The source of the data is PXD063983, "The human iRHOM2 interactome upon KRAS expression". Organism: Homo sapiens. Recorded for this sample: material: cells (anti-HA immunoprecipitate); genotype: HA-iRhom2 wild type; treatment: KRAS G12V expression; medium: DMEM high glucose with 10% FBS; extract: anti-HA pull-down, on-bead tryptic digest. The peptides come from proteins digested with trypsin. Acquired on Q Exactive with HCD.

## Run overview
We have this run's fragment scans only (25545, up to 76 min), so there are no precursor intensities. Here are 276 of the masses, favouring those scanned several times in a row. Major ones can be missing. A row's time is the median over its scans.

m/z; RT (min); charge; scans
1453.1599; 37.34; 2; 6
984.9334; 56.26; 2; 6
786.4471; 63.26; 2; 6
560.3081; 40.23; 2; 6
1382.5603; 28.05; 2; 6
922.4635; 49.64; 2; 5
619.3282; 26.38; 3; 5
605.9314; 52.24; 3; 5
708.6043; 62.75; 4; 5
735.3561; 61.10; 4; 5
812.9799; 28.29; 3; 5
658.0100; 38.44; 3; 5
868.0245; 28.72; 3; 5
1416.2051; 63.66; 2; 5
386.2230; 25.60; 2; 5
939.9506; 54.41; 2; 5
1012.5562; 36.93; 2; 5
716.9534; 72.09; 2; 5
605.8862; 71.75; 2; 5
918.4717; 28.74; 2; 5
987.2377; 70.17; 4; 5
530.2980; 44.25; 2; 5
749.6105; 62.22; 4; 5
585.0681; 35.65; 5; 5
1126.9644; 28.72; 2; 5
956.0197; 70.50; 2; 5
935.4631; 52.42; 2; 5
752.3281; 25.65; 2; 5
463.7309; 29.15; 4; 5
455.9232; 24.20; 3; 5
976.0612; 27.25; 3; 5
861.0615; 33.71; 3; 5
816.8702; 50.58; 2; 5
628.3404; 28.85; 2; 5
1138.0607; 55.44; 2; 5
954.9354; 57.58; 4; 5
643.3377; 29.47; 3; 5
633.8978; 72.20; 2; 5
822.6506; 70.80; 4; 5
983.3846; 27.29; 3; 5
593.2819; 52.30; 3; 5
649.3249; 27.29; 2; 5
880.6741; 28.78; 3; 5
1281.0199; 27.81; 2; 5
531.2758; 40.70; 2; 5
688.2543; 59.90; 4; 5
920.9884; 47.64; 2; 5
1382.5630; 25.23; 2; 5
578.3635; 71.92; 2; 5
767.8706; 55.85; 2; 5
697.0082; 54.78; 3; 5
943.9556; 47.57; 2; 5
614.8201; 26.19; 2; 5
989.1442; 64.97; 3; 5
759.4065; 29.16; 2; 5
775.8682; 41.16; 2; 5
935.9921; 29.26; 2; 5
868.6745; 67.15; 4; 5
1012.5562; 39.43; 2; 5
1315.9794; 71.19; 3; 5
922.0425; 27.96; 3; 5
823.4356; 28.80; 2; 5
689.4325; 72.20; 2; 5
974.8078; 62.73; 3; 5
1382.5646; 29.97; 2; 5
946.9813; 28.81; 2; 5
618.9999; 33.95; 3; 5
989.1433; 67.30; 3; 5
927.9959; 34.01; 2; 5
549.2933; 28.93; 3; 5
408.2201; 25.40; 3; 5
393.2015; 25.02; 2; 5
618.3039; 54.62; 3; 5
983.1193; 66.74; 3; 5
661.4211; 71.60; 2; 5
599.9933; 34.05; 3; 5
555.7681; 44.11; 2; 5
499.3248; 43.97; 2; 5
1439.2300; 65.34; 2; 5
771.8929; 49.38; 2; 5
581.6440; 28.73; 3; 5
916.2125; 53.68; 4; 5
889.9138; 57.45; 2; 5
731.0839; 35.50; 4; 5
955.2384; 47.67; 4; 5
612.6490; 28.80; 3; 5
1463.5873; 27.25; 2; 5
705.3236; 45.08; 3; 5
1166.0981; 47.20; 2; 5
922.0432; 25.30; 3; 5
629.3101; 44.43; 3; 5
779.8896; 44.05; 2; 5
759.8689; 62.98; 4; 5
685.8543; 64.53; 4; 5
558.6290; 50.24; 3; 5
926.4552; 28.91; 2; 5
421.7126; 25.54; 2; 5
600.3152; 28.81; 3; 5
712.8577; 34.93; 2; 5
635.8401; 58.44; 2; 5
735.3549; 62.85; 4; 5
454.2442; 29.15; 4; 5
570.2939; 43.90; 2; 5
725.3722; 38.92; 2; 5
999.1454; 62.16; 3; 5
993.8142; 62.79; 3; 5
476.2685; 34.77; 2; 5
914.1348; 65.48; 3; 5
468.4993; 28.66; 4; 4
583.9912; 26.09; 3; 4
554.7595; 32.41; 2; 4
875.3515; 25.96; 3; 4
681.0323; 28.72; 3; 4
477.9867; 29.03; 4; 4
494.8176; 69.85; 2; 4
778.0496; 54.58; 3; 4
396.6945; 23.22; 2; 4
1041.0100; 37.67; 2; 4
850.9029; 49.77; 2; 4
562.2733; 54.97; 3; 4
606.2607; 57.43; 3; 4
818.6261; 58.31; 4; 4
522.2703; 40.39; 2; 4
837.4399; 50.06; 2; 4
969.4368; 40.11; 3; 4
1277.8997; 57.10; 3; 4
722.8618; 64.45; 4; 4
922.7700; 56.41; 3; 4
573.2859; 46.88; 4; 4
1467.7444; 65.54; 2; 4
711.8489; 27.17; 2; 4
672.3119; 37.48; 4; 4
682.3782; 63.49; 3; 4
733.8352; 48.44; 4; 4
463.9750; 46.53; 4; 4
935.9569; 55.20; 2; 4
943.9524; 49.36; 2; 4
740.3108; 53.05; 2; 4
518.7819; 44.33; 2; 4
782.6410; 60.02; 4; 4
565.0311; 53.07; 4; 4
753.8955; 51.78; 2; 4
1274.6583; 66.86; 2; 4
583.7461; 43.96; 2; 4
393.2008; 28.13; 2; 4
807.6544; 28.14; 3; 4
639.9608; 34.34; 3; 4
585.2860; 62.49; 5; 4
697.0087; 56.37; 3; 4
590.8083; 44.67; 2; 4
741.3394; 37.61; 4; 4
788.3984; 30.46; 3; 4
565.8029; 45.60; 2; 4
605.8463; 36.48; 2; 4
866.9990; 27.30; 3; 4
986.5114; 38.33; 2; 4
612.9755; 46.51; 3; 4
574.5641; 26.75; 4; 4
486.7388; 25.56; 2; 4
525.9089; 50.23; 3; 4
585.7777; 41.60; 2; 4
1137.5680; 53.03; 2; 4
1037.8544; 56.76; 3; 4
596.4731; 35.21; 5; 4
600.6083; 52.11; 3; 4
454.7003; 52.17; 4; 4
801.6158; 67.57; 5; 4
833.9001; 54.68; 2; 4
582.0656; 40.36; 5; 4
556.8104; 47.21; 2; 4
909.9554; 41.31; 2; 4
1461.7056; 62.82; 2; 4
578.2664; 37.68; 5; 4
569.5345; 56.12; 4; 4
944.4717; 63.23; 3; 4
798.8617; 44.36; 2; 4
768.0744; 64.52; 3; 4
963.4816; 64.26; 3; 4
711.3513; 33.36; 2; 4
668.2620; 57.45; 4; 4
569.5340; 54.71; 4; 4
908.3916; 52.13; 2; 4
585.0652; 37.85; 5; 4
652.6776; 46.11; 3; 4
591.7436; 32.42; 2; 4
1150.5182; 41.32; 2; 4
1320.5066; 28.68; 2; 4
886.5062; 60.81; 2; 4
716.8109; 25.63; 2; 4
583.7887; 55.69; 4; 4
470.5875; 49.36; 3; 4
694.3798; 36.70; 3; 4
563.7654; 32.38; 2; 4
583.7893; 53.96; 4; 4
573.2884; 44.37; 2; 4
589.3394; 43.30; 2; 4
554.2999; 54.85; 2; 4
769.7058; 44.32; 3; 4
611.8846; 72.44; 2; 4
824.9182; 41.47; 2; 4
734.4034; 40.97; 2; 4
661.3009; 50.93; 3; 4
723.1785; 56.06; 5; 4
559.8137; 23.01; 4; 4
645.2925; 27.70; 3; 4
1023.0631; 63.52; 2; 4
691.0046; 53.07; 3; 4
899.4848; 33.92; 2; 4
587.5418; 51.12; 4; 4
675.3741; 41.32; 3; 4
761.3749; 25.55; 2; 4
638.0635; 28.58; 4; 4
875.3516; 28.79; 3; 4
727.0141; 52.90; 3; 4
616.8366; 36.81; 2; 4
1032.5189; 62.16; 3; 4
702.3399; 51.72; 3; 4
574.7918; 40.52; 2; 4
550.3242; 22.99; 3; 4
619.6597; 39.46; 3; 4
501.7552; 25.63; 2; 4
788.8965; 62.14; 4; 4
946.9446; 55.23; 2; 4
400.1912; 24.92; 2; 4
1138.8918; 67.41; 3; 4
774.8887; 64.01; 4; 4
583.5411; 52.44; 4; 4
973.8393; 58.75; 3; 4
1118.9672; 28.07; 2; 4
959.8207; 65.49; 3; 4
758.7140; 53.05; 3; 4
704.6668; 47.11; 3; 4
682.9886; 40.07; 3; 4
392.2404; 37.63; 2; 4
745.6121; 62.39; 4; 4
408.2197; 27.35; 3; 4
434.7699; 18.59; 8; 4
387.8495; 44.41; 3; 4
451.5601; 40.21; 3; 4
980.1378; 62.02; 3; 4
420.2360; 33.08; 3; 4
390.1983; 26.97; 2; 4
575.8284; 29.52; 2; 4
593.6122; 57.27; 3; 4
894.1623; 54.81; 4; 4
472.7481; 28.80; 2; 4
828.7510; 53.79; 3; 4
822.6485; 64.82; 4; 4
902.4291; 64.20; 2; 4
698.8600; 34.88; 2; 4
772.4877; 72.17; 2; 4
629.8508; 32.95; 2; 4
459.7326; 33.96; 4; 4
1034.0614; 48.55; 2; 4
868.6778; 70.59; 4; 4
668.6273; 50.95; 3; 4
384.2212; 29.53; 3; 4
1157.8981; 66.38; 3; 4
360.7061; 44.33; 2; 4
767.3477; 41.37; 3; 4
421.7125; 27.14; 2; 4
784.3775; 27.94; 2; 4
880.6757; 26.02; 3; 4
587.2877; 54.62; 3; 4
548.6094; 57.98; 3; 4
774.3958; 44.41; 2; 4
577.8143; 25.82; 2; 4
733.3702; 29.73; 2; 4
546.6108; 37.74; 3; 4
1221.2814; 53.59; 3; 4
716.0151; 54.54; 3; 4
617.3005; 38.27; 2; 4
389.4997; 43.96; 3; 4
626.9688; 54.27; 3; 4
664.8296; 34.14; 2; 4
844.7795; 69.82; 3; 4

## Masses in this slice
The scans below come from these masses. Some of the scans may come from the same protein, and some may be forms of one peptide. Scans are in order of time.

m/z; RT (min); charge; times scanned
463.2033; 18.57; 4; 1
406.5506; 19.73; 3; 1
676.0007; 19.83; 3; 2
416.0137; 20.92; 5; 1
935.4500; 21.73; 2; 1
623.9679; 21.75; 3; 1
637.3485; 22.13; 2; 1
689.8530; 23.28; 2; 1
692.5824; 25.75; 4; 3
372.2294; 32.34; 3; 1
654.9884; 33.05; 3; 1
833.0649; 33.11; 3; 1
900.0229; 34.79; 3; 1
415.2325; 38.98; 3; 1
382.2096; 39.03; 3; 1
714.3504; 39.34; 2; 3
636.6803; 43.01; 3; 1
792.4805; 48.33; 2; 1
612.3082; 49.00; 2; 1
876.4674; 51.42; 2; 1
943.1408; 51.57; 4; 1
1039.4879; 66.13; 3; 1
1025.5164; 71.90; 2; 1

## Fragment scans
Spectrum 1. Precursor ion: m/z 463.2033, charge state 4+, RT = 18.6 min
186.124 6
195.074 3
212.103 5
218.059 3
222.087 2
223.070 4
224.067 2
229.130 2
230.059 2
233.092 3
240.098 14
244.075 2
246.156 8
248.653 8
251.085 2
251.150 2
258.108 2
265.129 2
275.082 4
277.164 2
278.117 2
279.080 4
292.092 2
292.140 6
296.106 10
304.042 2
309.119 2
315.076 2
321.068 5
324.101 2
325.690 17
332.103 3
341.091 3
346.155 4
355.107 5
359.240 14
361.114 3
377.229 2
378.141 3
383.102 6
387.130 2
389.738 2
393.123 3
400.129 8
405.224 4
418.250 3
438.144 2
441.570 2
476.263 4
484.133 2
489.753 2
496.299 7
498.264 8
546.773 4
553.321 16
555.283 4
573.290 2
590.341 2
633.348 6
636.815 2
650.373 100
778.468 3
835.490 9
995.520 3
Ion assignments: 246.156 [y2]; 359.240 [y3]; 496.299 [y4]; 248.653 [y4^2]; 553.321 [y5]; 277.164 [y5^2]; 650.373 [y6]; 325.690 [y6^2]; 778.468 [y7]; 389.738 [y7^2]; 835.490 [y8]; 418.250 [y8^2]; 995.520 [y9]; 498.264 [y9^2]; 555.283 [y10^2]; 636.815 [y11^2]; 258.108 [b2]; 229.130 [y2-NH3]; 633.348 [y6-NH3]; 489.753 [y9-NH3^2]; 546.773 [y10-NH3^2]; 240.098 [b2-H2O]; 400.129 [b3-H2O]; 186.124 [int. GK]; 218.059 [int. C[+57.0215]G]; 251.150 [int. HL]; 275.082 [int. NC[+57.0215]]; 292.140 [int. PGH]; 296.106 [int. C[+57.0215]Y-CO]; 321.068 [int. C[+57.0215]C[+57.0215]]; 324.101 [int. C[+57.0215]Y]; 332.103 [int. NC[+57.0215]G]; 346.155 [int. C[+57.0215]GK]; 405.224 [int. PGHL]; 438.144 [int. C[+57.0215]YN]; 476.263 [int. PGHLA]; 484.133 [int. C[+57.0215]C[+57.0215]Y]
Rank 1: EQC[+57.0215]C[+57.0215]YNC[+57.0215]GKPGHLAR [0.99]
From: CCHC-type zinc finger nucleic acid binding protein (CNBP, P62633)

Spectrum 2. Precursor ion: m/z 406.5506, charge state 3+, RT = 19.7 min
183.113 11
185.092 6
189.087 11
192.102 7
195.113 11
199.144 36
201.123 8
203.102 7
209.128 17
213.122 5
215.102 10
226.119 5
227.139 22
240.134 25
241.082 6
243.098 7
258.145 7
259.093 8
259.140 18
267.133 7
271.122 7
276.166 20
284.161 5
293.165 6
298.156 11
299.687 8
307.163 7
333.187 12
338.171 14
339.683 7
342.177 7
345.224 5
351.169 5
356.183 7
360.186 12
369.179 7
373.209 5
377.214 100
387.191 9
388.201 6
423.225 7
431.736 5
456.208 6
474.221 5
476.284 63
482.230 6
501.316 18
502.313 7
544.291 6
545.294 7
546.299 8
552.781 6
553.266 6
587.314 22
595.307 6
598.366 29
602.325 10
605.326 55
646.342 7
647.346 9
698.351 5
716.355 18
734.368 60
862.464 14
Ion assignments: 276.166 [y2]; 377.214 [y3]; 476.284 [y4]; 605.326 [y5]; 734.368 [y6]; 862.464 [y7]; 431.736 [y7^2]; 227.139 [b2]; 356.183 [b3]; 307.163 [b5^2]; 259.140 [y2-NH3]; 360.186 [y3-NH3]; 587.314 [y5-H2O]; 716.355 [y6-H2O]; 423.225 [y7-NH3^2]; 209.128 [b2-H2O]; 338.171 [b3-H2O]; 595.307 [b5-H2O]; 298.156 [b5-H2O^2]; 199.144 [a2]; 183.113 [int. VT-H2O]; 185.092 [int. TT-H2O]; 201.123 [int. VT]; 203.102 [int. TT]; 240.134 [int. EK-H2O]; 241.082 [int. EE-H2O]; 258.145 [int. EK]; 259.093 [int. EE]; 474.221 [int. SEKE]
Rank 1: [+26.0157]-ISEKEEVTTR [0.80]
From: Lamin-B2 (LMNB2, Q03252), if the peptide is right

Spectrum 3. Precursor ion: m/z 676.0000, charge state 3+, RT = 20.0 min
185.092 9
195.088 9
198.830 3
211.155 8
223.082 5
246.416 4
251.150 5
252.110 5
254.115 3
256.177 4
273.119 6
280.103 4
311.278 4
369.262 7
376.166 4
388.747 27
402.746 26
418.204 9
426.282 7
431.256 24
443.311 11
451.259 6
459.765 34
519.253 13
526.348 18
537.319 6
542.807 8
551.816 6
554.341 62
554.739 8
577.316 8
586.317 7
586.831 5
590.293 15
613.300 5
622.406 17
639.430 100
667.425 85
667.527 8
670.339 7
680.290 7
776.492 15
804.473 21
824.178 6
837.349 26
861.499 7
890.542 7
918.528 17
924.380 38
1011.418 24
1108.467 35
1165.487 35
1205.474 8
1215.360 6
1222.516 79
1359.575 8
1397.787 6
Ion assignments: 418.204 [y4]; 519.253 [y5]; 590.293 [y6]; 837.349 [y8]; 924.380 [y9]; 1011.418 [y10]; 1108.467 [y11]; 554.739 [y11^2]; 1165.487 [y12]; 1222.516 [y13]; 1359.575 [y14]; 680.290 [y14^2]; 256.177 [b2]; 369.262 [b3]; 426.282 [b4]; 554.341 [b5]; 667.425 [b6]; 804.473 [b7]; 402.746 [b7^2]; 861.499 [b8]; 431.256 [b8^2]; 918.528 [b9]; 459.765 [b9^2]; 551.816 [b11^2]; 273.119 [y2-NH3]; 1205.474 [y13-NH3]; 537.319 [b5-NH3]; 451.259 [b9-NH3^2]; 542.807 [b11-H2O^2]; 586.317 [b12-H2O^2]; 526.348 [a5]; 639.430 [a6]; 776.492 [a7]; 185.092 [int. PS]; 195.088 [int. HG]; 251.150 [int. LH]; 252.110 [int. HGG]
Rank 1: RVLGQLHGGPSSC[+57.0215]SATGADR [0.99]
From: Lysyl endopeptidase (Q7M135, Lysobacter enzymogenes), a common contaminant

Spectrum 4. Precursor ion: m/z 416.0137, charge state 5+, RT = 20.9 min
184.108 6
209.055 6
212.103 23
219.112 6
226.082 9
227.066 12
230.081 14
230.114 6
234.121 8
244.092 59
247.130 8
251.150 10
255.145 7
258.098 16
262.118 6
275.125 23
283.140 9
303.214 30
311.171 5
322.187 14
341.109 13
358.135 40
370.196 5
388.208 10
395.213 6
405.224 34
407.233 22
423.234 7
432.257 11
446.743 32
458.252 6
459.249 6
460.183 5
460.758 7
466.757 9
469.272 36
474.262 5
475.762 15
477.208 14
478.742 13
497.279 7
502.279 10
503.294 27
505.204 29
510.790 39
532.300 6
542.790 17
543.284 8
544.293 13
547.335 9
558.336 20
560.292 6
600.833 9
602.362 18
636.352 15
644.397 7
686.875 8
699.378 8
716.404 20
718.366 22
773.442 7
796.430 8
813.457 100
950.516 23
Ion assignments: 303.214 [y2]; 432.257 [y3]; 503.294 [y4]; 602.362 [y5]; 716.404 [y6]; 813.457 [y7]; 407.233 [y7^2]; 950.516 [y8]; 475.762 [y8^2]; 544.293 [y9^2]; 600.833 [y10^2]; 636.352 [y11^2]; 686.875 [y12^2]; 458.252 [y12^3]; 244.092 [b2]; 358.135 [b3]; 505.204 [b4]; 699.378 [y6-NH3]; 796.430 [y7-NH3]; 466.757 [y8-H2O^2]; 226.082 [b2-H2O]; 227.066 [b2-NH3]; 341.109 [b3-NH3]; 477.208 [a4]; 184.108 [int. PN-CO]; 212.103 [int. PN]; 219.112 [int. FA]; 230.114 [int. GAT]; 247.130 [int. HH-CO]; 251.150 [int. IH]; 262.118 [int. NF]; 275.125 [int. HH]; 311.171 [int. PNV]; 322.187 [int. AIH]; 388.208 [int. IHH]; 423.234 [int. TAIH]; 459.249 [int. AIHH]
Rank 1: DQNFAGATAIHHPNVAEKR [0.99]
From: Lysyl endopeptidase (Q7M135, Lysobacter enzymogenes), a common contaminant

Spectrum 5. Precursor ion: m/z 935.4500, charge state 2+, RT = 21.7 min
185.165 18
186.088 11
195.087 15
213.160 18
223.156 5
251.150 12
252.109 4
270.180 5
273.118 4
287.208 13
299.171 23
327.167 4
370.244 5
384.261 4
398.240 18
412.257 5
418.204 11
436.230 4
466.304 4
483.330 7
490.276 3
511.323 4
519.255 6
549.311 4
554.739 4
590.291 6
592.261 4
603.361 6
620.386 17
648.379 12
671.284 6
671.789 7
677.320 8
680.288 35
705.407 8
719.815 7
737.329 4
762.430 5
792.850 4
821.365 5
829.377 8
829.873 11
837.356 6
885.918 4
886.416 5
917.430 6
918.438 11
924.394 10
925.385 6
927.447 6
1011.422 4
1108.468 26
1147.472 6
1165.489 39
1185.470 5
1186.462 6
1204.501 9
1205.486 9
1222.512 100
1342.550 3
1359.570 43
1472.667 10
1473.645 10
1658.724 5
Against scan 3, the neutral mass is about 156.09 Da lighter. Recurring here: scan 3's y9, y10, y11, y11^2, y12, y13, y14 and y14^2. Shifted by that mass: that scan's b5 to 398.240 (b4 here), b6 to 511.323 (b5 here), b7 to 648.379 (b6 here), b8 to 705.407 (b7 here), b9 to 762.430 (b8 here).
Ion assignments: 418.204 [y4]; 519.255 [y5]; 590.291 [y6]; 677.320 [y7]; 837.356 [y8]; 924.394 [y9]; 1011.422 [y10]; 1108.468 [y11]; 554.739 [y11^2]; 1165.489 [y12]; 1222.512 [y13]; 1359.570 [y14]; 680.288 [y14^2]; 1472.667 [y15]; 829.377 [y17^2]; 885.918 [y18^2]; 213.160 [b2]; 270.180 [b3]; 398.240 [b4]; 511.323 [b5]; 648.379 [b6]; 705.407 [b7]; 762.430 [b8]; 273.118 [y2-NH3]; 1147.472 [y12-H2O]; 1204.501 [y13-H2O]; 1205.486 [y13-NH3]; 1342.550 [y14-NH3]; 671.284 [y14-H2O^2]; 185.165 [a2]; 370.244 [a4]; 483.330 [a5]; 620.386 [a6]; 186.088 [int. GQ]; 195.087 [int. HG]; 223.156 [int. LH-CO]; 251.150 [int. LH]; 252.109 [int. HGG]; 299.171 [int. LGQ]; 412.257 [int. LGQL]; 436.230 [int. GQLH]; 671.789 [y14-H2O^2 iso1]; 829.873 [y17^2 iso1]; 886.416 [y18^2 iso1]
Rank 1: VLGQLHGGPSSC[+57.0215]SATGADR [0.99]
From: Lysyl endopeptidase (Q7M135, Lysobacter enzymogenes), a common contaminant

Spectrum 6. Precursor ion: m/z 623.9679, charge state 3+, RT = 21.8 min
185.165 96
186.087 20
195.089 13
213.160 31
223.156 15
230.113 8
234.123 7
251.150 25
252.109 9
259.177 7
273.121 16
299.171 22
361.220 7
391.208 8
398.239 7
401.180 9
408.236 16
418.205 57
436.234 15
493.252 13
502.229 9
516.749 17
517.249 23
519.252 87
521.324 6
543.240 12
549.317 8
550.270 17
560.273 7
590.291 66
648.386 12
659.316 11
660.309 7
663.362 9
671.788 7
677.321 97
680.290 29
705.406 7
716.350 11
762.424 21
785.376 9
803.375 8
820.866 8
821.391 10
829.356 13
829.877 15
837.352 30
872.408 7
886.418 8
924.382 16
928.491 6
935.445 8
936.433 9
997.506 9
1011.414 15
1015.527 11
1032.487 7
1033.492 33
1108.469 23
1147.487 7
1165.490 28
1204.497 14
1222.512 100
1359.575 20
The same neutral mass as scan 5, at another charge and at about the same time. Shared peaks include that scan's y8, y9, y10, y11, y12, y13, y14 and y14^2.
Ion assignments: 418.205 [y4]; 519.252 [y5]; 590.291 [y6]; 677.321 [y7]; 837.352 [y8]; 924.382 [y9]; 1011.414 [y10]; 1108.469 [y11]; 1165.490 [y12]; 1222.512 [y13]; 1359.575 [y14]; 680.290 [y14^2]; 213.160 [b2]; 398.239 [b4]; 648.386 [b6]; 705.406 [b7]; 762.424 [b8]; 273.121 [y2-NH3]; 401.180 [y4-NH3]; 502.229 [y5-NH3]; 659.316 [y7-H2O]; 1147.487 [y12-H2O]; 1204.497 [y13-H2O]; 820.866 [y17-NH3^2]; 928.491 [b10-H2O]; 1015.527 [b11-H2O]; 185.165 [a2]; 935.445 [prec^2]; 186.087 [int. GQ]; 195.089 [int. HG]; 223.156 [int. LH-CO]; 230.113 [int. ATG]; 251.150 [int. LH]; 252.109 [int. HGG]; 299.171 [int. LGQ]
Rank 1: VLGQLHGGPSSC[+57.0215]SATGADR [0.99]
From: Lysyl endopeptidase (Q7M135, Lysobacter enzymogenes), a common contaminant

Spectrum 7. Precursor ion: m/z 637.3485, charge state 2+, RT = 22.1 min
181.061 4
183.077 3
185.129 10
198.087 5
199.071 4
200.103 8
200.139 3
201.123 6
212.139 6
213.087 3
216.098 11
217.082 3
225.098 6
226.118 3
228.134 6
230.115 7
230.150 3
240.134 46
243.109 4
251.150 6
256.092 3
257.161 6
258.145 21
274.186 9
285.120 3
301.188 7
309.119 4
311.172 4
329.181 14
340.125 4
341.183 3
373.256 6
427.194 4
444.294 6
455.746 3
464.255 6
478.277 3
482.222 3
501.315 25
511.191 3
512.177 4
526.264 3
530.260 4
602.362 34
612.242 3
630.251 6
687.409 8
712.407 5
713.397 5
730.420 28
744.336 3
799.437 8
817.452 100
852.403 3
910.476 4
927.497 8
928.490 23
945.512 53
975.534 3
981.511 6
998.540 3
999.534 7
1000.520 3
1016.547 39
Ion assignments: 274.186 [y2]; 373.256 [y3]; 444.294 [y4]; 501.315 [y5]; 602.362 [y6]; 730.420 [y7]; 817.452 [y8]; 945.512 [y9]; 1016.547 [y10]; 258.145 [b3]; 329.181 [b4]; 257.161 [y2-NH3]; 712.407 [y7-H2O]; 713.397 [y7-NH3]; 799.437 [y8-H2O]; 927.497 [y9-H2O]; 928.490 [y9-NH3]; 464.255 [y9-H2O^2]; 998.540 [y10-H2O]; 240.134 [b3-H2O]; 311.172 [b4-H2O]; 526.264 [b6-H2O]; 230.150 [a3]; 301.188 [a4]; 185.129 [int. LA]; 198.087 [int. QS-H2O]; 200.103 [int. AQ]; 201.123 [int. SL]; 216.098 [int. QS]; 228.134 [int. GAV]; 230.115 [int. QT]
Rank 1: GSLAQSQTGAVVR [0.99]
From: Lysyl endopeptidase (Q7M135, Lysobacter enzymogenes), a common contaminant

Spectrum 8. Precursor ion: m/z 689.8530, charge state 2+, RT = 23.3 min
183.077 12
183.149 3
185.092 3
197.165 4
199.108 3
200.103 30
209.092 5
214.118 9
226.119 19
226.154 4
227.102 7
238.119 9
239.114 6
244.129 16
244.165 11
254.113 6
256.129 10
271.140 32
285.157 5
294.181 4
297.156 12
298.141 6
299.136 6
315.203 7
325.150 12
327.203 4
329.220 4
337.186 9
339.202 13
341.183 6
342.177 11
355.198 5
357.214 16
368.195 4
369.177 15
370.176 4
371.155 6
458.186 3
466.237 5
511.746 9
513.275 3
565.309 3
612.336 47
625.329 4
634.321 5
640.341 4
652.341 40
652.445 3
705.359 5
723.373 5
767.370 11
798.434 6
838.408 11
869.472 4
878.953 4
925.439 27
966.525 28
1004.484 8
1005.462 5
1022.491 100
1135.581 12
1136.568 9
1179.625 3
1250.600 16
Ion assignments: 466.237 [y3]; 565.309 [y4]; 652.341 [y5]; 767.370 [y6]; 838.408 [y7]; 925.439 [y8]; 1022.491 [y9]; 511.746 [y9^2]; 1135.581 [y10]; 1250.600 [y11]; 244.129 [b2]; 357.214 [b3]; 612.336 [b6]; 1004.484 [y9-H2O]; 1005.462 [y9-NH3]; 226.119 [b2-H2O]; 227.102 [b2-NH3]; 339.202 [b3-H2O]; 329.220 [a3]; 185.092 [int. PS]; 238.119 [int. PSA-H2O]; 256.129 [int. PSA]; 371.155 [int. PSAD]; 458.186 [int. PSADS]
Rank 1: KDLPSADSVQYR [0.99]
From: Nuclear pore complex protein Nup205 (NUP205, Q92621)

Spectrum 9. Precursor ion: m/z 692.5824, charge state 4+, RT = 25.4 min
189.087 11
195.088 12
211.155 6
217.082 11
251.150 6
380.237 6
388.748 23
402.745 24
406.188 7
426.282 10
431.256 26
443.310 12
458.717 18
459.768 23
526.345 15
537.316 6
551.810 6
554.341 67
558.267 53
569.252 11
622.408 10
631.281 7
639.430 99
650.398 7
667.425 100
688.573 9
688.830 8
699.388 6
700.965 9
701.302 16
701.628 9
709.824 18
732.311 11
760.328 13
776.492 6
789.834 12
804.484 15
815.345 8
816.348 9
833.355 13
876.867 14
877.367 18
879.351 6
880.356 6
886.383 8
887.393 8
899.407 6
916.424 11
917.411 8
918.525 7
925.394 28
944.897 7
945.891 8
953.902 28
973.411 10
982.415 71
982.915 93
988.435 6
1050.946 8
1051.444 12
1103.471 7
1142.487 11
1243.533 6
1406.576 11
Against scan 3, the neutral mass is about 741.32 Da heavier. The peaks in common include scan 3's b5, b6, b7, b7^2, b8^2, b9, b9^2 and b11^2. Moved by the same mass, divided by the ion's charge: scan 3's y11^2 to 925.394 (y17^2 here), y14^2 to 1050.946 (y20^2 here).
Ion assignments: 558.267 [y4]; 760.328 [y6]; 916.424 [y7]; 458.717 [y7^2]; 709.824 [y13^2]; 789.834 [y14^2]; 833.355 [y15^2]; 876.867 [y16^2]; 925.394 [y17^2]; 953.902 [y18^2]; 982.415 [y19^2]; 1050.946 [y20^2]; 700.965 [y20^3]; 426.282 [b4]; 554.341 [b5]; 667.425 [b6]; 804.484 [b7]; 402.745 [b7^2]; 431.256 [b8^2]; 918.525 [b9]; 459.768 [b9^2]; 551.810 [b11^2]; 899.407 [y7-NH3]; 1142.487 [y10-NH3]; 1243.533 [y11-NH3]; 701.302 [y13-NH3^2]; 944.897 [y18-H2O^2]; 973.411 [y19-H2O^2]; 537.316 [b5-NH3]; 650.398 [b6-NH3]; 526.345 [a5]; 639.430 [a6]; 776.492 [a7]; 195.088 [int. HG]; 251.150 [int. LH]; 877.367 [y16^2 iso1]; 982.915 [y19^2 iso1]; 1051.444 [y20^2 iso1]
Rank 1: RVLGQLHGGPSSC[+57.0215]SATGADRSDYYGR [0.99]
From: Lysyl endopeptidase (Q7M135, Lysobacter enzymogenes), a common contaminant

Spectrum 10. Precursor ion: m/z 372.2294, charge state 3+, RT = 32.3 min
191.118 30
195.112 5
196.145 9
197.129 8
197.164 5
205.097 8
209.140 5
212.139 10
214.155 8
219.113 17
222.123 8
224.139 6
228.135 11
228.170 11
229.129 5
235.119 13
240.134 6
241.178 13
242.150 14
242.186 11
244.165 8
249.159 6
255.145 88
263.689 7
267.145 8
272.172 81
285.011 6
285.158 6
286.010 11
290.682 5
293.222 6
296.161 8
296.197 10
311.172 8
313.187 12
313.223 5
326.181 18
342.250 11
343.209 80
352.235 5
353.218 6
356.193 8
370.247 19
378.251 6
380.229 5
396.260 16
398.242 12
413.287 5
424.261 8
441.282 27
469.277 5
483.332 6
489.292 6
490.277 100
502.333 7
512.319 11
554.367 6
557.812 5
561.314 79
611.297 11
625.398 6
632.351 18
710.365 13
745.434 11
Ion assignments: 272.172 [y2]; 343.209 [y3]; 490.277 [y4]; 561.314 [y5]; 632.351 [y6]; 745.434 [y7]; 242.186 [b2]; 370.247 [b3]; 483.332 [b4]; 554.367 [b5]; 625.398 [b6]; 255.145 [y2-NH3]; 326.181 [y3-NH3]; 352.235 [b3-H2O]; 353.218 [b3-NH3]; 342.250 [a3]; 191.118 [int. AF-CO]; 214.155 [int. QL-CO]; 219.113 [int. AF]; 242.150 [int. QL]; 313.187 [int. QLA]; 441.282 [int. KQLA]
Rank 1: IKQLAAFAPR [0.99]
From: Transmembrane protein 201 (TMEM201, Q5SNT2)

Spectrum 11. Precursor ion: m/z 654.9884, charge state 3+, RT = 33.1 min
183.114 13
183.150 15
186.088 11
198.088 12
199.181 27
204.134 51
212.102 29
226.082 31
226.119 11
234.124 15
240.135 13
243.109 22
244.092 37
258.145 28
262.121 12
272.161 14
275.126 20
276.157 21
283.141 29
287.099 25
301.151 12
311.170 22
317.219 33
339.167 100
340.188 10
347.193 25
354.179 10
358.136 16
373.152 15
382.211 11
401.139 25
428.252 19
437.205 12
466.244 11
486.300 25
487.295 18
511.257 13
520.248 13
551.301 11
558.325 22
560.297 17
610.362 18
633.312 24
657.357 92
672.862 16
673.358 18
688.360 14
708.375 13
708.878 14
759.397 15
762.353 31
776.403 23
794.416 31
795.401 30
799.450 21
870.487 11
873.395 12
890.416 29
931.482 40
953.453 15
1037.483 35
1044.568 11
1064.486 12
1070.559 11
Ion assignments: 276.157 [y2]; 347.193 [y3]; 560.297 [y5]; 657.357 [y6]; 794.416 [y7]; 931.482 [y8]; 466.244 [y8^2]; 1044.568 [y9]; 672.862 [y13^2]; 708.375 [y14^2]; 287.099 [b2]; 401.139 [b3]; 258.145 [y2-H2O]; 428.252 [y4-H2O]; 776.403 [y7-H2O]; 373.152 [a3]; 301.151 [int. AGAT]; 311.170 [int. PNV]; 382.211 [int. PNVA]; 673.358 [y13^2 iso1]; 708.878 [y14^2 iso1]
Rank 1: [+43.0058]-DQNFAGATAIHHPNVAEK [0.80]
From: Lysyl endopeptidase (Q7M135, Lysobacter enzymogenes), a common contaminant, if the peptide is right

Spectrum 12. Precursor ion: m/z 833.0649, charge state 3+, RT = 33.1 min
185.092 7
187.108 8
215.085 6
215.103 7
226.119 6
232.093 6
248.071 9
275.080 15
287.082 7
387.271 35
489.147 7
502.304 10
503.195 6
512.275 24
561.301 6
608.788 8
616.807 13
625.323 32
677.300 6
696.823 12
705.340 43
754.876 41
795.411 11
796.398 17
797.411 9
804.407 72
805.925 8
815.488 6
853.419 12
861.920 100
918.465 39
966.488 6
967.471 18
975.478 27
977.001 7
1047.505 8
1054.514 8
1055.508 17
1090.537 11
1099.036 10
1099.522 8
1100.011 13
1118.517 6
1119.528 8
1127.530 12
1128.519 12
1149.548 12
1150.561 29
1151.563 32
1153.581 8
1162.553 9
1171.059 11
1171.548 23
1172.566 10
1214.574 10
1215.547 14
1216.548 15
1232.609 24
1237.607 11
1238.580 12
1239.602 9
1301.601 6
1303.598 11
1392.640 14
Ion assignments: 387.271 [y3]; 502.304 [y4]; 512.275 [y9^2]; 625.323 [y11^2]; 705.340 [y12^2]; 754.876 [y13^2]; 804.407 [y14^2]; 861.920 [y15^2]; 918.465 [y16^2]; 975.478 [y17^2]; 1055.508 [y18^2]; 1099.036 [y19^2]; 1127.530 [y20^2]; 1171.059 [y21^2]; 1232.609 [y11-NH3]; 616.807 [y11-NH3^2]; 1392.640 [y12-NH3]; 696.823 [y12-NH3^2]; 795.411 [y14-H2O^2]; 853.419 [y15-NH3^2]; 966.488 [y17-H2O^2]; 1118.517 [y20-H2O^2]; 226.119 [b3-H2O]; 187.108 [int. VS]; 215.103 [int. DV]; 232.093 [int. SGS]; 248.071 [int. SC[+57.0215]]; 275.080 [int. C[+57.0215]N]; 503.195 [int. C[+57.0215]NID]
Rank 1: GVSGSC[+57.0215]NIDVVC[+57.0215]PEGNGHRDVIR [0.99]
From: Lysyl endopeptidase (Q7M135, Lysobacter enzymogenes), a common contaminant

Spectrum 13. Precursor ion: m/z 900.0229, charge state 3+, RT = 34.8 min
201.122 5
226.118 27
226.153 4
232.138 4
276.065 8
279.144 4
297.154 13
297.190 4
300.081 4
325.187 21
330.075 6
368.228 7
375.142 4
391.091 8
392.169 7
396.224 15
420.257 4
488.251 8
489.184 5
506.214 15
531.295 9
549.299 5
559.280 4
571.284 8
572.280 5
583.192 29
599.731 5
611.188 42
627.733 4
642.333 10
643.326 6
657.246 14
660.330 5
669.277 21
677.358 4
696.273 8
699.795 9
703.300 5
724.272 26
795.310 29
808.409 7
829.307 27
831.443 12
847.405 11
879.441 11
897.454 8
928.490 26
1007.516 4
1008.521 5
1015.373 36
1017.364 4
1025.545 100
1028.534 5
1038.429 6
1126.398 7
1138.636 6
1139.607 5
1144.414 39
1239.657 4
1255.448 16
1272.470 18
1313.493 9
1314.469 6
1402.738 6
Ion assignments: 232.138 [y2]; 392.169 [y3]; 506.214 [y4]; 669.277 [y5]; 829.307 [y6]; 1015.373 [y8]; 1144.414 [y9]; 1272.470 [y10]; 330.075 [b3]; 611.188 [b6]; 724.272 [b7]; 795.310 [b8]; 1038.429 [b10]; 599.731 [b11^2]; 1313.493 [b12]; 657.246 [b12^2]; 375.142 [y3-NH3]; 489.184 [y4-NH3]; 1126.398 [y9-H2O]; 1255.448 [y10-NH3]; 627.733 [y10-H2O^2]; 583.192 [a6]; 696.273 [a7]; 276.065 [int. DC[+57.0215]]; 391.091 [int. DC[+57.0215]D]
Rank 1: C[+39.9949]GESGHLAKDC[+57.0215]DLQEDAC[+57.0215]YNC[+57.0215]GR [0.70]
From: CCHC-type zinc finger nucleic acid binding protein (CNBP, P62633), if the peptide is right

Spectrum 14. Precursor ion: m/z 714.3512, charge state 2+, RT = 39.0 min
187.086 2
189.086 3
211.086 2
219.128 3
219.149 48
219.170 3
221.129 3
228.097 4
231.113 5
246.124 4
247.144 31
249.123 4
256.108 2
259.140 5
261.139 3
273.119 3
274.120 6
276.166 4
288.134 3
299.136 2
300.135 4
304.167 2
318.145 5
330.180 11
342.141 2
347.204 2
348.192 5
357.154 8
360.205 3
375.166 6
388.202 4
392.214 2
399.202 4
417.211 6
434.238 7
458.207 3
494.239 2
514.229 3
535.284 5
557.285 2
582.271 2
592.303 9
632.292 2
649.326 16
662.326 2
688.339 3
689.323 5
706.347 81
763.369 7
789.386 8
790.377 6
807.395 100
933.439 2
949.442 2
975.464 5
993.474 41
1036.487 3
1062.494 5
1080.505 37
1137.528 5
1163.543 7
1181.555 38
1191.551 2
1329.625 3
Ion assignments: 276.166 [y2]; 347.204 [y3]; 434.238 [y4]; 535.284 [y5]; 592.303 [y6]; 649.326 [y7]; 706.347 [y8]; 807.395 [y9]; 993.474 [y10]; 1080.505 [y11]; 1181.555 [y12]; 247.144 [b2]; 348.192 [b3]; 259.140 [y2-NH3]; 688.339 [y8-H2O]; 689.323 [y8-NH3]; 789.386 [y9-H2O]; 975.464 [y10-H2O]; 1062.494 [y11-H2O]; 1163.543 [y12-H2O]; 582.271 [y12-H2O^2]; 330.180 [b3-H2O]; 417.211 [b4-H2O]; 219.149 [a2]; 189.086 [int. TS]; 221.129 [int. FT-CO]; 231.113 [int. FT-H2O]; 246.124 [int. SW-CO]; 249.123 [int. FT]; 256.108 [int. SW-H2O]; 273.119 [int. TGGG]; 274.120 [int. SW]; 288.134 [int. WT]; 357.154 [int. TSW-H2O]; 375.166 [int. TSW]
Rank 1: VFTSWTGGGTSATR [0.99]
From: Lysyl endopeptidase (Q7M135, Lysobacter enzymogenes), a common contaminant

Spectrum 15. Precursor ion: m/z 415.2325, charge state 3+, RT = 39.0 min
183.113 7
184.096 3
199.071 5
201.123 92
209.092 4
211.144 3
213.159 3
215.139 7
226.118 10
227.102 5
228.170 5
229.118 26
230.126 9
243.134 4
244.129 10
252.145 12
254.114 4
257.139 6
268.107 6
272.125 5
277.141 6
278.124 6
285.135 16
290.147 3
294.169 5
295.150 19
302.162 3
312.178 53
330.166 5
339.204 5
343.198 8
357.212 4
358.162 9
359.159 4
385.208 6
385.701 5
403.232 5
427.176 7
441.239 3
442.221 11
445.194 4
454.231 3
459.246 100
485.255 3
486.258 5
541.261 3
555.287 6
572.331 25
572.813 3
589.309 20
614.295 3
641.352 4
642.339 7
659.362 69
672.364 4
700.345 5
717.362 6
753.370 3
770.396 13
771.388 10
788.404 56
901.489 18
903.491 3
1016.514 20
Ion assignments: 312.178 [y2]; 459.246 [y3]; 230.126 [y3^2]; 572.331 [y4]; 659.362 [y5]; 788.404 [y6]; 901.489 [y7]; 1016.514 [y8]; 572.813 [y9^2]; 228.170 [b2]; 343.198 [b3]; 294.169 [y2-H2O]; 295.150 [y2-NH3]; 441.239 [y3-H2O]; 442.221 [y3-NH3]; 641.352 [y5-H2O]; 642.339 [y5-NH3]; 770.396 [y6-H2O]; 385.701 [y6-H2O^2]; 211.144 [b2-NH3]; 183.113 [int. SL-H2O]; 201.123 [int. SL]; 215.139 [int. LE-CO]; 229.118 [int. DL]; 243.134 [int. LE]; 244.129 [int. KD]; 257.139 [int. FH-CO]; 285.135 [int. FH]; 330.166 [int. LES]; 357.212 [int. KDL]; 358.162 [int. DLE]; 445.194 [int. DLES]; 486.258 [int. KDLE]
Rank 1: VKDLESLFHR [0.99]
From: Lamin-B2 (LMNB2, Q03252)

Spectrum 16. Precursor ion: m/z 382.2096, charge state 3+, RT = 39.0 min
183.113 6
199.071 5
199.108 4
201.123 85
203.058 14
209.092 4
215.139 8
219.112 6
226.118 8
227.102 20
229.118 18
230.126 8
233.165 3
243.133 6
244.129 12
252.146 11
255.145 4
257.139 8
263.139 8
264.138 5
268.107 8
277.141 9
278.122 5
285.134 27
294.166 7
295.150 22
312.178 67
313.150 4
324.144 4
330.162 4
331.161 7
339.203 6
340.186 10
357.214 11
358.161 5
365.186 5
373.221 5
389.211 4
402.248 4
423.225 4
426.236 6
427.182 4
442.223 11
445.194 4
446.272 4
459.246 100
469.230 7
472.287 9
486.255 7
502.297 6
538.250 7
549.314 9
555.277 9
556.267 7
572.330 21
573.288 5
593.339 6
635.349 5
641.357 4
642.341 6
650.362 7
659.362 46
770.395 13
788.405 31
Relative to scan 15, the neutral mass is about 99.07 Da lighter. Recurring here: that scan's y2, y3, y3^2, y4, y5 and y6. Moved by the same mass: scan 15's b3 to 244.129 (b2 here).
Ion assignments: 312.178 [y2]; 459.246 [y3]; 230.126 [y3^2]; 572.330 [y4]; 659.362 [y5]; 788.405 [y6]; 244.129 [b2]; 357.214 [b3]; 486.255 [b4]; 573.288 [b5]; 294.166 [y2-H2O]; 295.150 [y2-NH3]; 442.223 [y3-NH3]; 641.357 [y5-H2O]; 642.341 [y5-NH3]; 770.395 [y6-H2O]; 226.118 [b2-H2O]; 227.102 [b2-NH3]; 339.203 [b3-H2O]; 340.186 [b3-NH3]; 469.230 [b4-NH3]; 555.277 [b5-H2O]; 556.267 [b5-NH3]; 183.113 [int. SL-H2O]; 201.123 [int. SL]; 215.139 [int. LE-CO]; 229.118 [int. DL]; 243.133 [int. LE]; 257.139 [int. FH-CO]; 285.134 [int. FH]; 358.161 [int. DLE]; 445.194 [int. DLES]
Rank 1: KDLESLFHR [0.99]
From: Lamin-B2 (LMNB2, Q03252)

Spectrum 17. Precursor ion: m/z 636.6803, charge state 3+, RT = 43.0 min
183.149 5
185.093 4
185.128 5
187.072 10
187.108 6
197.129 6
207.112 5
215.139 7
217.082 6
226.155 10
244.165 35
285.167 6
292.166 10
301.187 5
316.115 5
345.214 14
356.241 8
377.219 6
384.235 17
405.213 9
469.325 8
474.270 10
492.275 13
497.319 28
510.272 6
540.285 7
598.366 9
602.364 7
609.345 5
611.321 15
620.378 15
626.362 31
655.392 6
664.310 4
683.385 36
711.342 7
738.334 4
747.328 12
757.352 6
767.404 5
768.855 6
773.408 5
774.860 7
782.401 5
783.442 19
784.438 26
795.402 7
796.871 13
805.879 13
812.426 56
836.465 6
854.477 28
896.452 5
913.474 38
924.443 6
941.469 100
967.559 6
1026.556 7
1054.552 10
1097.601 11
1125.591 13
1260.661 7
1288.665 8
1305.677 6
Ion assignments: 244.165 [y2]; 345.214 [y3]; 620.378 [y5]; 783.442 [y6]; 854.477 [y7]; 967.559 [y8]; 285.167 [b2]; 384.235 [b3]; 497.319 [b4]; 626.362 [b5]; 683.385 [b6]; 812.426 [b7]; 941.469 [b8]; 1054.552 [b9]; 1125.591 [b10]; 226.155 [y2-H2O]; 474.270 [y4-H2O]; 602.364 [y5-H2O]; 836.465 [y7-H2O]; 795.402 [b7-NH3]; 924.443 [b8-NH3]; 773.408 [b13-H2O^2]; 356.241 [a3]; 469.325 [a4]; 598.366 [a5]; 655.392 [a6]; 913.474 [a8]; 1026.556 [a9]; 1097.601 [a10]; 185.128 [int. IA]; 187.072 [int. EG]; 292.166 [int. YK]; 316.115 [int. EGE]; 377.219 [int. KFT]; 510.272 [int. AYKF]; 540.285 [int. YKFT]
Rank 1: RQVLEGEEIAYKFTPK [0.99]
From: Lamin-B2 (LMNB2, Q03252)

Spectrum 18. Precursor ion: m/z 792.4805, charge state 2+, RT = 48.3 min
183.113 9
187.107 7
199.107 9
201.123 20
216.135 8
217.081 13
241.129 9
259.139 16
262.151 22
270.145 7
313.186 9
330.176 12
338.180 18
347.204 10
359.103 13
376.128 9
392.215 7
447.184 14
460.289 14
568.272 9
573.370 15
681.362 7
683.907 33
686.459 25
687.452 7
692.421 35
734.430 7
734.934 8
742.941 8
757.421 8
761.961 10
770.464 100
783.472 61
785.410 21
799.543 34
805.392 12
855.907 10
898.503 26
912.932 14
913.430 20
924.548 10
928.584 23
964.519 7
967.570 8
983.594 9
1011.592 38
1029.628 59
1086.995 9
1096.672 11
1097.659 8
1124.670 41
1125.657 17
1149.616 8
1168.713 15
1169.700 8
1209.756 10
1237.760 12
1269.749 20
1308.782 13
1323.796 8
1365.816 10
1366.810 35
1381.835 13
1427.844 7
Ion assignments: 347.204 [y3]; 460.289 [y4]; 573.370 [y5]; 686.459 [y6]; 799.543 [y7]; 928.584 [y8]; 1029.628 [y9]; 692.421 [y12^2]; 742.941 [y13^2]; 201.123 [b2]; 785.410 [b7]; 898.503 [b8]; 1011.592 [b9]; 1124.670 [b10]; 1237.760 [b11]; 1308.782 [b12]; 259.139 [y2-NH3]; 330.176 [y3-NH3]; 1168.713 [y10-NH3]; 1269.749 [y11-NH3]; 1365.816 [y12-H2O]; 1366.810 [y12-NH3]; 683.907 [y12-NH3^2]; 734.430 [y13-NH3^2]; 183.113 [b2-H2O]; 757.421 [a7]; 983.594 [a9]; 1096.672 [a10]; 1209.756 [a11]; 783.472 [prec-H2O^2]; 199.107 [int. TP]; 734.934 [y13-NH3^2 iso1]
Rank 1: VTPTRTEIIILATR [0.99]
From: Small ribosomal subunit protein uS3 (RPS3, P23396)

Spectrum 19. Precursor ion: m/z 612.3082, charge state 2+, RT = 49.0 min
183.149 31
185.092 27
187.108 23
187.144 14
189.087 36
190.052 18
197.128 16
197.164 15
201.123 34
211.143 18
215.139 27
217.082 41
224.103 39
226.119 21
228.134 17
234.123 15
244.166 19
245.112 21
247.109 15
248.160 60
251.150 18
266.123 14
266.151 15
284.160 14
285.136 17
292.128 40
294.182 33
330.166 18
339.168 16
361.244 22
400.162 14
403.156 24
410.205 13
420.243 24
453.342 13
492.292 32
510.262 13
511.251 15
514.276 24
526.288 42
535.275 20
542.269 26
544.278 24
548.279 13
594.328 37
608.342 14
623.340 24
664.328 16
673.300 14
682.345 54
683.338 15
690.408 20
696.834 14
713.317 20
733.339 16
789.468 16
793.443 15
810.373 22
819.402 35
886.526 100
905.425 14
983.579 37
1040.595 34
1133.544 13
Ion assignments: 248.160 [y2]; 420.243 [y4]; 535.275 [y5]; 682.345 [y6]; 819.402 [y7]; 410.205 [y7^2]; 292.128 [b3]; 542.269 [b5]; 905.425 [b8]; 664.328 [y6-H2O]; 514.276 [a5]
Rank 1: SGFLHFDTATK [0.99]
From: Nuclear pore complex protein Nup205 (NUP205, Q92621)

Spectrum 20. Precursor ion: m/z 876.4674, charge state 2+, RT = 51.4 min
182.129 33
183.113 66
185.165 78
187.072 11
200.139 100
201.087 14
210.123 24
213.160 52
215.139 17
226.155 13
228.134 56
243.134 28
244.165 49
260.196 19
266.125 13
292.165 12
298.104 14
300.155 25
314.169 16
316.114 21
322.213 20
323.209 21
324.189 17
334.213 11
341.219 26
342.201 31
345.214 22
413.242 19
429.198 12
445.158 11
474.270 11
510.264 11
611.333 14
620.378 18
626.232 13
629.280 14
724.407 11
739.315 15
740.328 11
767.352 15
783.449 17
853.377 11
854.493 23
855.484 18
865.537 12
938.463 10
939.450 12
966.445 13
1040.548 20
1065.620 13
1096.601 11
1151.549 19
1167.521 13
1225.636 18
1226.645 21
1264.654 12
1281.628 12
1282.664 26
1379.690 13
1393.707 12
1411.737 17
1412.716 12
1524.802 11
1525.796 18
Compared with scan 17, this peptide measures about 156.10 Da lighter. The peaks in common include that scan's y2, y3, y5, y6 and y7. Moved by the same mass: scan 17's b3 to 228.134 (b2 here), b4 to 341.219 (b3 here).
Ion assignments: 244.165 [y2]; 345.214 [y3]; 620.378 [y5]; 783.449 [y6]; 854.493 [y7]; 1096.601 [y9]; 1225.636 [y10]; 1282.664 [y11]; 1411.737 [y12]; 1524.802 [y13]; 228.134 [b2]; 341.219 [b3]; 226.155 [y2-H2O]; 474.270 [y4-H2O]; 1264.654 [y11-H2O]; 1393.707 [y12-H2O]; 210.123 [b2-H2O]; 323.209 [b3-H2O]; 324.189 [b3-NH3]; 510.264 [b5-NH3]; 767.352 [b7-H2O]; 200.139 [a2]; 298.104 [int. EGE-H2O]; 300.155 [int. LEG]; 314.169 [int. EIA]; 316.114 [int. EGE]; 342.201 [int. VLE]; 429.198 [int. LEGE]; 445.158 [int. EGEE]; 1226.645 [y10 iso1]; 1525.796 [y13 iso1]
Rank 1: QVLEGEEIAYKFTPK [0.99]
From: Lamin-B2 (LMNB2, Q03252)

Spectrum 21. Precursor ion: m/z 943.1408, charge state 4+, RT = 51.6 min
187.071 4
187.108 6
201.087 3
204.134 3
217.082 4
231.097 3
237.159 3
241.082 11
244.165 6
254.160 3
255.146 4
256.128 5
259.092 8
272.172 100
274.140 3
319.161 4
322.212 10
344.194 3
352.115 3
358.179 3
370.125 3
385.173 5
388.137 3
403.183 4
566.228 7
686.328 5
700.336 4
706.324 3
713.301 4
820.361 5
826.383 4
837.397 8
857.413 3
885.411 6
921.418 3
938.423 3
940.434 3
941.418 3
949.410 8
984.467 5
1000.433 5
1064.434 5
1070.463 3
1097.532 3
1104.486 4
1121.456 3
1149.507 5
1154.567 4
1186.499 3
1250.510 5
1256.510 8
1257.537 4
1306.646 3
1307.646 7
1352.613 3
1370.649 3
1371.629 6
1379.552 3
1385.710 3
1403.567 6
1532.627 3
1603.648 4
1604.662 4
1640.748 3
Ion assignments: 272.172 [y2]; 700.336 [y6]; 837.397 [y7]; 984.467 [y8]; 1097.532 [y9]; 1532.627 [y26^2]; 274.140 [b3]; 706.324 [b6]; 820.361 [b7]; 949.410 [b8]; 1064.434 [b9]; 1121.456 [b10]; 1250.510 [b11]; 1379.552 [b12]; 254.160 [y2-H2O]; 255.146 [y2-NH3]; 256.128 [b3-H2O]; 885.411 [b8-CH4SO]; 1000.433 [b9-CH4SO]; 1186.499 [b11-CH4SO]; 187.071 [int. GE]; 187.108 [int. SV]; 201.087 [int. EA]; 231.097 [int. EE-CO]; 241.082 [int. EE-H2O]; 259.092 [int. EE]; 370.125 [int. EEE-H2O]; 388.137 [int. EEE]
Rank 1: SSVM[+15.9949]RENEN[+0.9840]GEEEEEEAEFGEEDLFHQQGDPR [0.90]
From: Lamin-B2 (LMNB2, Q03252)

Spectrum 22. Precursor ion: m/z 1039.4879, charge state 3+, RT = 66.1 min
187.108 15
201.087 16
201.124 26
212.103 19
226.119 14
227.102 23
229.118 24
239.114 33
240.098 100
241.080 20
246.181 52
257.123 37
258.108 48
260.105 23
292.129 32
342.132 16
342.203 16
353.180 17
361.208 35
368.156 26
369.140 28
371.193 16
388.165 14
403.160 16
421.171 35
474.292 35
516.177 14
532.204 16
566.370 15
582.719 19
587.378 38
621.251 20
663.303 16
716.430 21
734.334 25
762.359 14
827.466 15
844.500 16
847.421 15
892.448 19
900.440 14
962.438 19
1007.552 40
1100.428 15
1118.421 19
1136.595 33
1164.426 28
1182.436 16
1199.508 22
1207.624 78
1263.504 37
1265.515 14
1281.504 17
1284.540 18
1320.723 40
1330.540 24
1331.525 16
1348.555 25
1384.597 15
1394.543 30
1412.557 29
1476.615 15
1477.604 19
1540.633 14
Ion assignments: 246.181 [y2]; 361.208 [y3]; 474.292 [y4]; 587.378 [y5]; 716.430 [y6]; 1007.552 [y8]; 1136.595 [y9]; 1207.624 [y10]; 1320.723 [y11]; 258.108 [b2]; 1182.436 [b9]; 1281.504 [b10]; 1412.557 [b11]; 1540.633 [b12]; 1265.515 [b20^2]; 827.466 [y7-NH3]; 240.098 [b2-H2O]; 241.080 [b2-NH3]; 369.140 [b3-H2O]; 516.177 [b4-H2O]; 1164.426 [b9-H2O]; 582.719 [b9-H2O^2]; 1263.504 [b10-H2O]; 1348.555 [b11-CH4SO]; 1394.543 [b11-H2O]; 1476.615 [b12-CH4SO]; 201.087 [int. AE]; 201.124 [int. LD-CO]; 229.118 [int. LD]; 257.123 [int. QQ]; 260.105 [int. MQ]; 292.129 [int. YQ]; 342.203 [int. LLD]; 353.180 [int. QEL-H2O]; 371.193 [int. QEL]; 388.165 [int. MQQ]; 403.160 [int. EYQ-H2O]; 421.171 [int. EYQ]
Rank 1: EQEM[+15.9949]TEM[+15.9949]RDVMQQQLAEYQELLDVK [0.99]
From: Lamin-B2 (LMNB2, Q03252)

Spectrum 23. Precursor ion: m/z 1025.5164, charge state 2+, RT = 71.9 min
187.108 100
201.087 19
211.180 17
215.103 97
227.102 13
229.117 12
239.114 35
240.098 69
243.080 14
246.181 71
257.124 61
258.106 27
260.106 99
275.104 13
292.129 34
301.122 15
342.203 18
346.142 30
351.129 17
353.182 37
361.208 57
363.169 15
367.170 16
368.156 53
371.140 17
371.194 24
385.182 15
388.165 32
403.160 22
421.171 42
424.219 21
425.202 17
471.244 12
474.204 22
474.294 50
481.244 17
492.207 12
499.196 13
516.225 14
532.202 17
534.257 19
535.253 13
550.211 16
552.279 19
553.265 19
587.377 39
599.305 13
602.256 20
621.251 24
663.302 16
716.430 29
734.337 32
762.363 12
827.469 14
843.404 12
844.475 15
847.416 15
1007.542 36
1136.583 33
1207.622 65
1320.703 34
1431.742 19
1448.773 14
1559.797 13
Against scan 22, this peptide measures about 1066.42 Da lighter. The peaks in common include that scan's y2, y3, y4, y5, y8, y9, y10 and y11. Moved by the same mass: scan 22's b11 to 346.142 (b3 here), b12 to 474.204 (b4 here).
Ion assignments: 246.181 [y2]; 361.208 [y3]; 474.294 [y4]; 587.377 [y5]; 844.475 [y7]; 1007.542 [y8]; 1136.583 [y9]; 1207.622 [y10]; 1320.703 [y11]; 1448.773 [y12]; 215.103 [b2]; 346.142 [b3]; 474.204 [b4]; 602.256 [b5]; 843.404 [b7]; 1431.742 [y12-NH3]; 1559.797 [y13-NH3]; 187.108 [a2]; 201.087 [int. AE]; 229.117 [int. LD]; 240.098 [int. QE-H2O]; 257.124 [int. QQ]; 258.106 [int. QE]; 260.106 [int. MQ]; 292.129 [int. YQ]; 342.203 [int. LLD]; 353.182 [int. QEL-H2O]; 371.194 [int. QEL]; 385.182 [int. QQQ]; 388.165 [int. MQQ]; 403.160 [int. EYQ-H2O]; 421.171 [int. EYQ]; 471.244 [int. ELLD]; 492.207 [int. AEYQ]; 516.225 [int. MQQQ]; 534.257 [int. YQEL]; 550.211 [int. EYQE]
Rank 1: DVMQQQLAEYQELLDVK [0.99]
From: Lamin-B2 (LMNB2, Q03252)

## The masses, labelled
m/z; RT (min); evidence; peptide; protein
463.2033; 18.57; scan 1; EQC[+57.0215]C[+57.0215]YNC[+57.0215]GKPGHLAR; CNBP
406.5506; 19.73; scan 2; [+26.0157]-ISEKEEVTTR (uncertain); LMNB2, if the peptide is right
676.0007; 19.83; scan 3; RVLGQLHGGPSSC[+57.0215]SATGADR; Lysyl endopeptidase (Q7M135) of Lysobacter enzymogenes, a contaminant
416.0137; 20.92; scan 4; DQNFAGATAIHHPNVAEKR; Lysyl endopeptidase (Q7M135) of Lysobacter enzymogenes, a contaminant
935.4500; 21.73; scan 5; VLGQLHGGPSSC[+57.0215]SATGADR; Lysyl endopeptidase (Q7M135) of Lysobacter enzymogenes, a contaminant
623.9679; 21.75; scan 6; VLGQLHGGPSSC[+57.0215]SATGADR; Lysyl endopeptidase (Q7M135) of Lysobacter enzymogenes, a contaminant
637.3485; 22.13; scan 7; GSLAQSQTGAVVR; Lysyl endopeptidase (Q7M135) of Lysobacter enzymogenes, a contaminant
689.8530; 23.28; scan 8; KDLPSADSVQYR; NUP205
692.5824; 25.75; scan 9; RVLGQLHGGPSSC[+57.0215]SATGADRSDYYGR; Lysyl endopeptidase (Q7M135) of Lysobacter enzymogenes, a contaminant
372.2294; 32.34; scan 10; IKQLAAFAPR; TMEM201
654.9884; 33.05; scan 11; [+43.0058]-DQNFAGATAIHHPNVAEK (uncertain); Lysyl endopeptidase (Q7M135) of Lysobacter enzymogenes, a contaminant, if the peptide is right
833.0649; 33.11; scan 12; GVSGSC[+57.0215]NIDVVC[+57.0215]PEGNGHRDVIR; Lysyl endopeptidase (Q7M135) of Lysobacter enzymogenes, a contaminant
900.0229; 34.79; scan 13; C[+39.9949]GESGHLAKDC[+57.0215]DLQEDAC[+57.0215]YNC[+57.0215]GR (uncertain); CNBP, if the peptide is right
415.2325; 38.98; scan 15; VKDLESLFHR; LMNB2
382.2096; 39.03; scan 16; KDLESLFHR; LMNB2
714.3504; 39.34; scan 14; VFTSWTGGGTSATR; Lysyl endopeptidase (Q7M135) of Lysobacter enzymogenes, a contaminant
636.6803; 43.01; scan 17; RQVLEGEEIAYKFTPK; LMNB2
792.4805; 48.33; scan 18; VTPTRTEIIILATR; RPS3
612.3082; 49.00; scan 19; SGFLHFDTATK; NUP205
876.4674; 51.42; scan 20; QVLEGEEIAYKFTPK; LMNB2
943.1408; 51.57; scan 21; SSVM[+15.9949]RENEN[+0.9840]GEEEEEEAEFGEEDLFHQQGDPR; LMNB2
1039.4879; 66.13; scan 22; EQEM[+15.9949]TEM[+15.9949]RDVMQQQLAEYQELLDVK; LMNB2
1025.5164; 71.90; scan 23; DVMQQQLAEYQELLDVK; LMNB2

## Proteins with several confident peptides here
- Scans 3, 4, 5, 6, 7, 9, 12 and 14: 7 peptides of Lysyl endopeptidase (Q7M135, Lysobacter enzymogenes), a common contaminant. These scans cover residues 1-23, 94-106, 138-156 and 204-243 of its 269 residues. Scan 11 may belong here too.
- Scans 8 and 19: 2 peptides of Nuclear pore complex protein Nup205 (NUP205, Q92621). These scans cover residues 571-582 and 1167-1177 of its 2012 residues.
- Scans 15, 16, 17, 20, 21, 22 and 23: 7 peptides of Lamin-B2 (LMNB2, Q03252). These scans cover residues 149-158, 357-381, 505-520 and 580-611 of its 620 residues. Scan 2 may belong here too.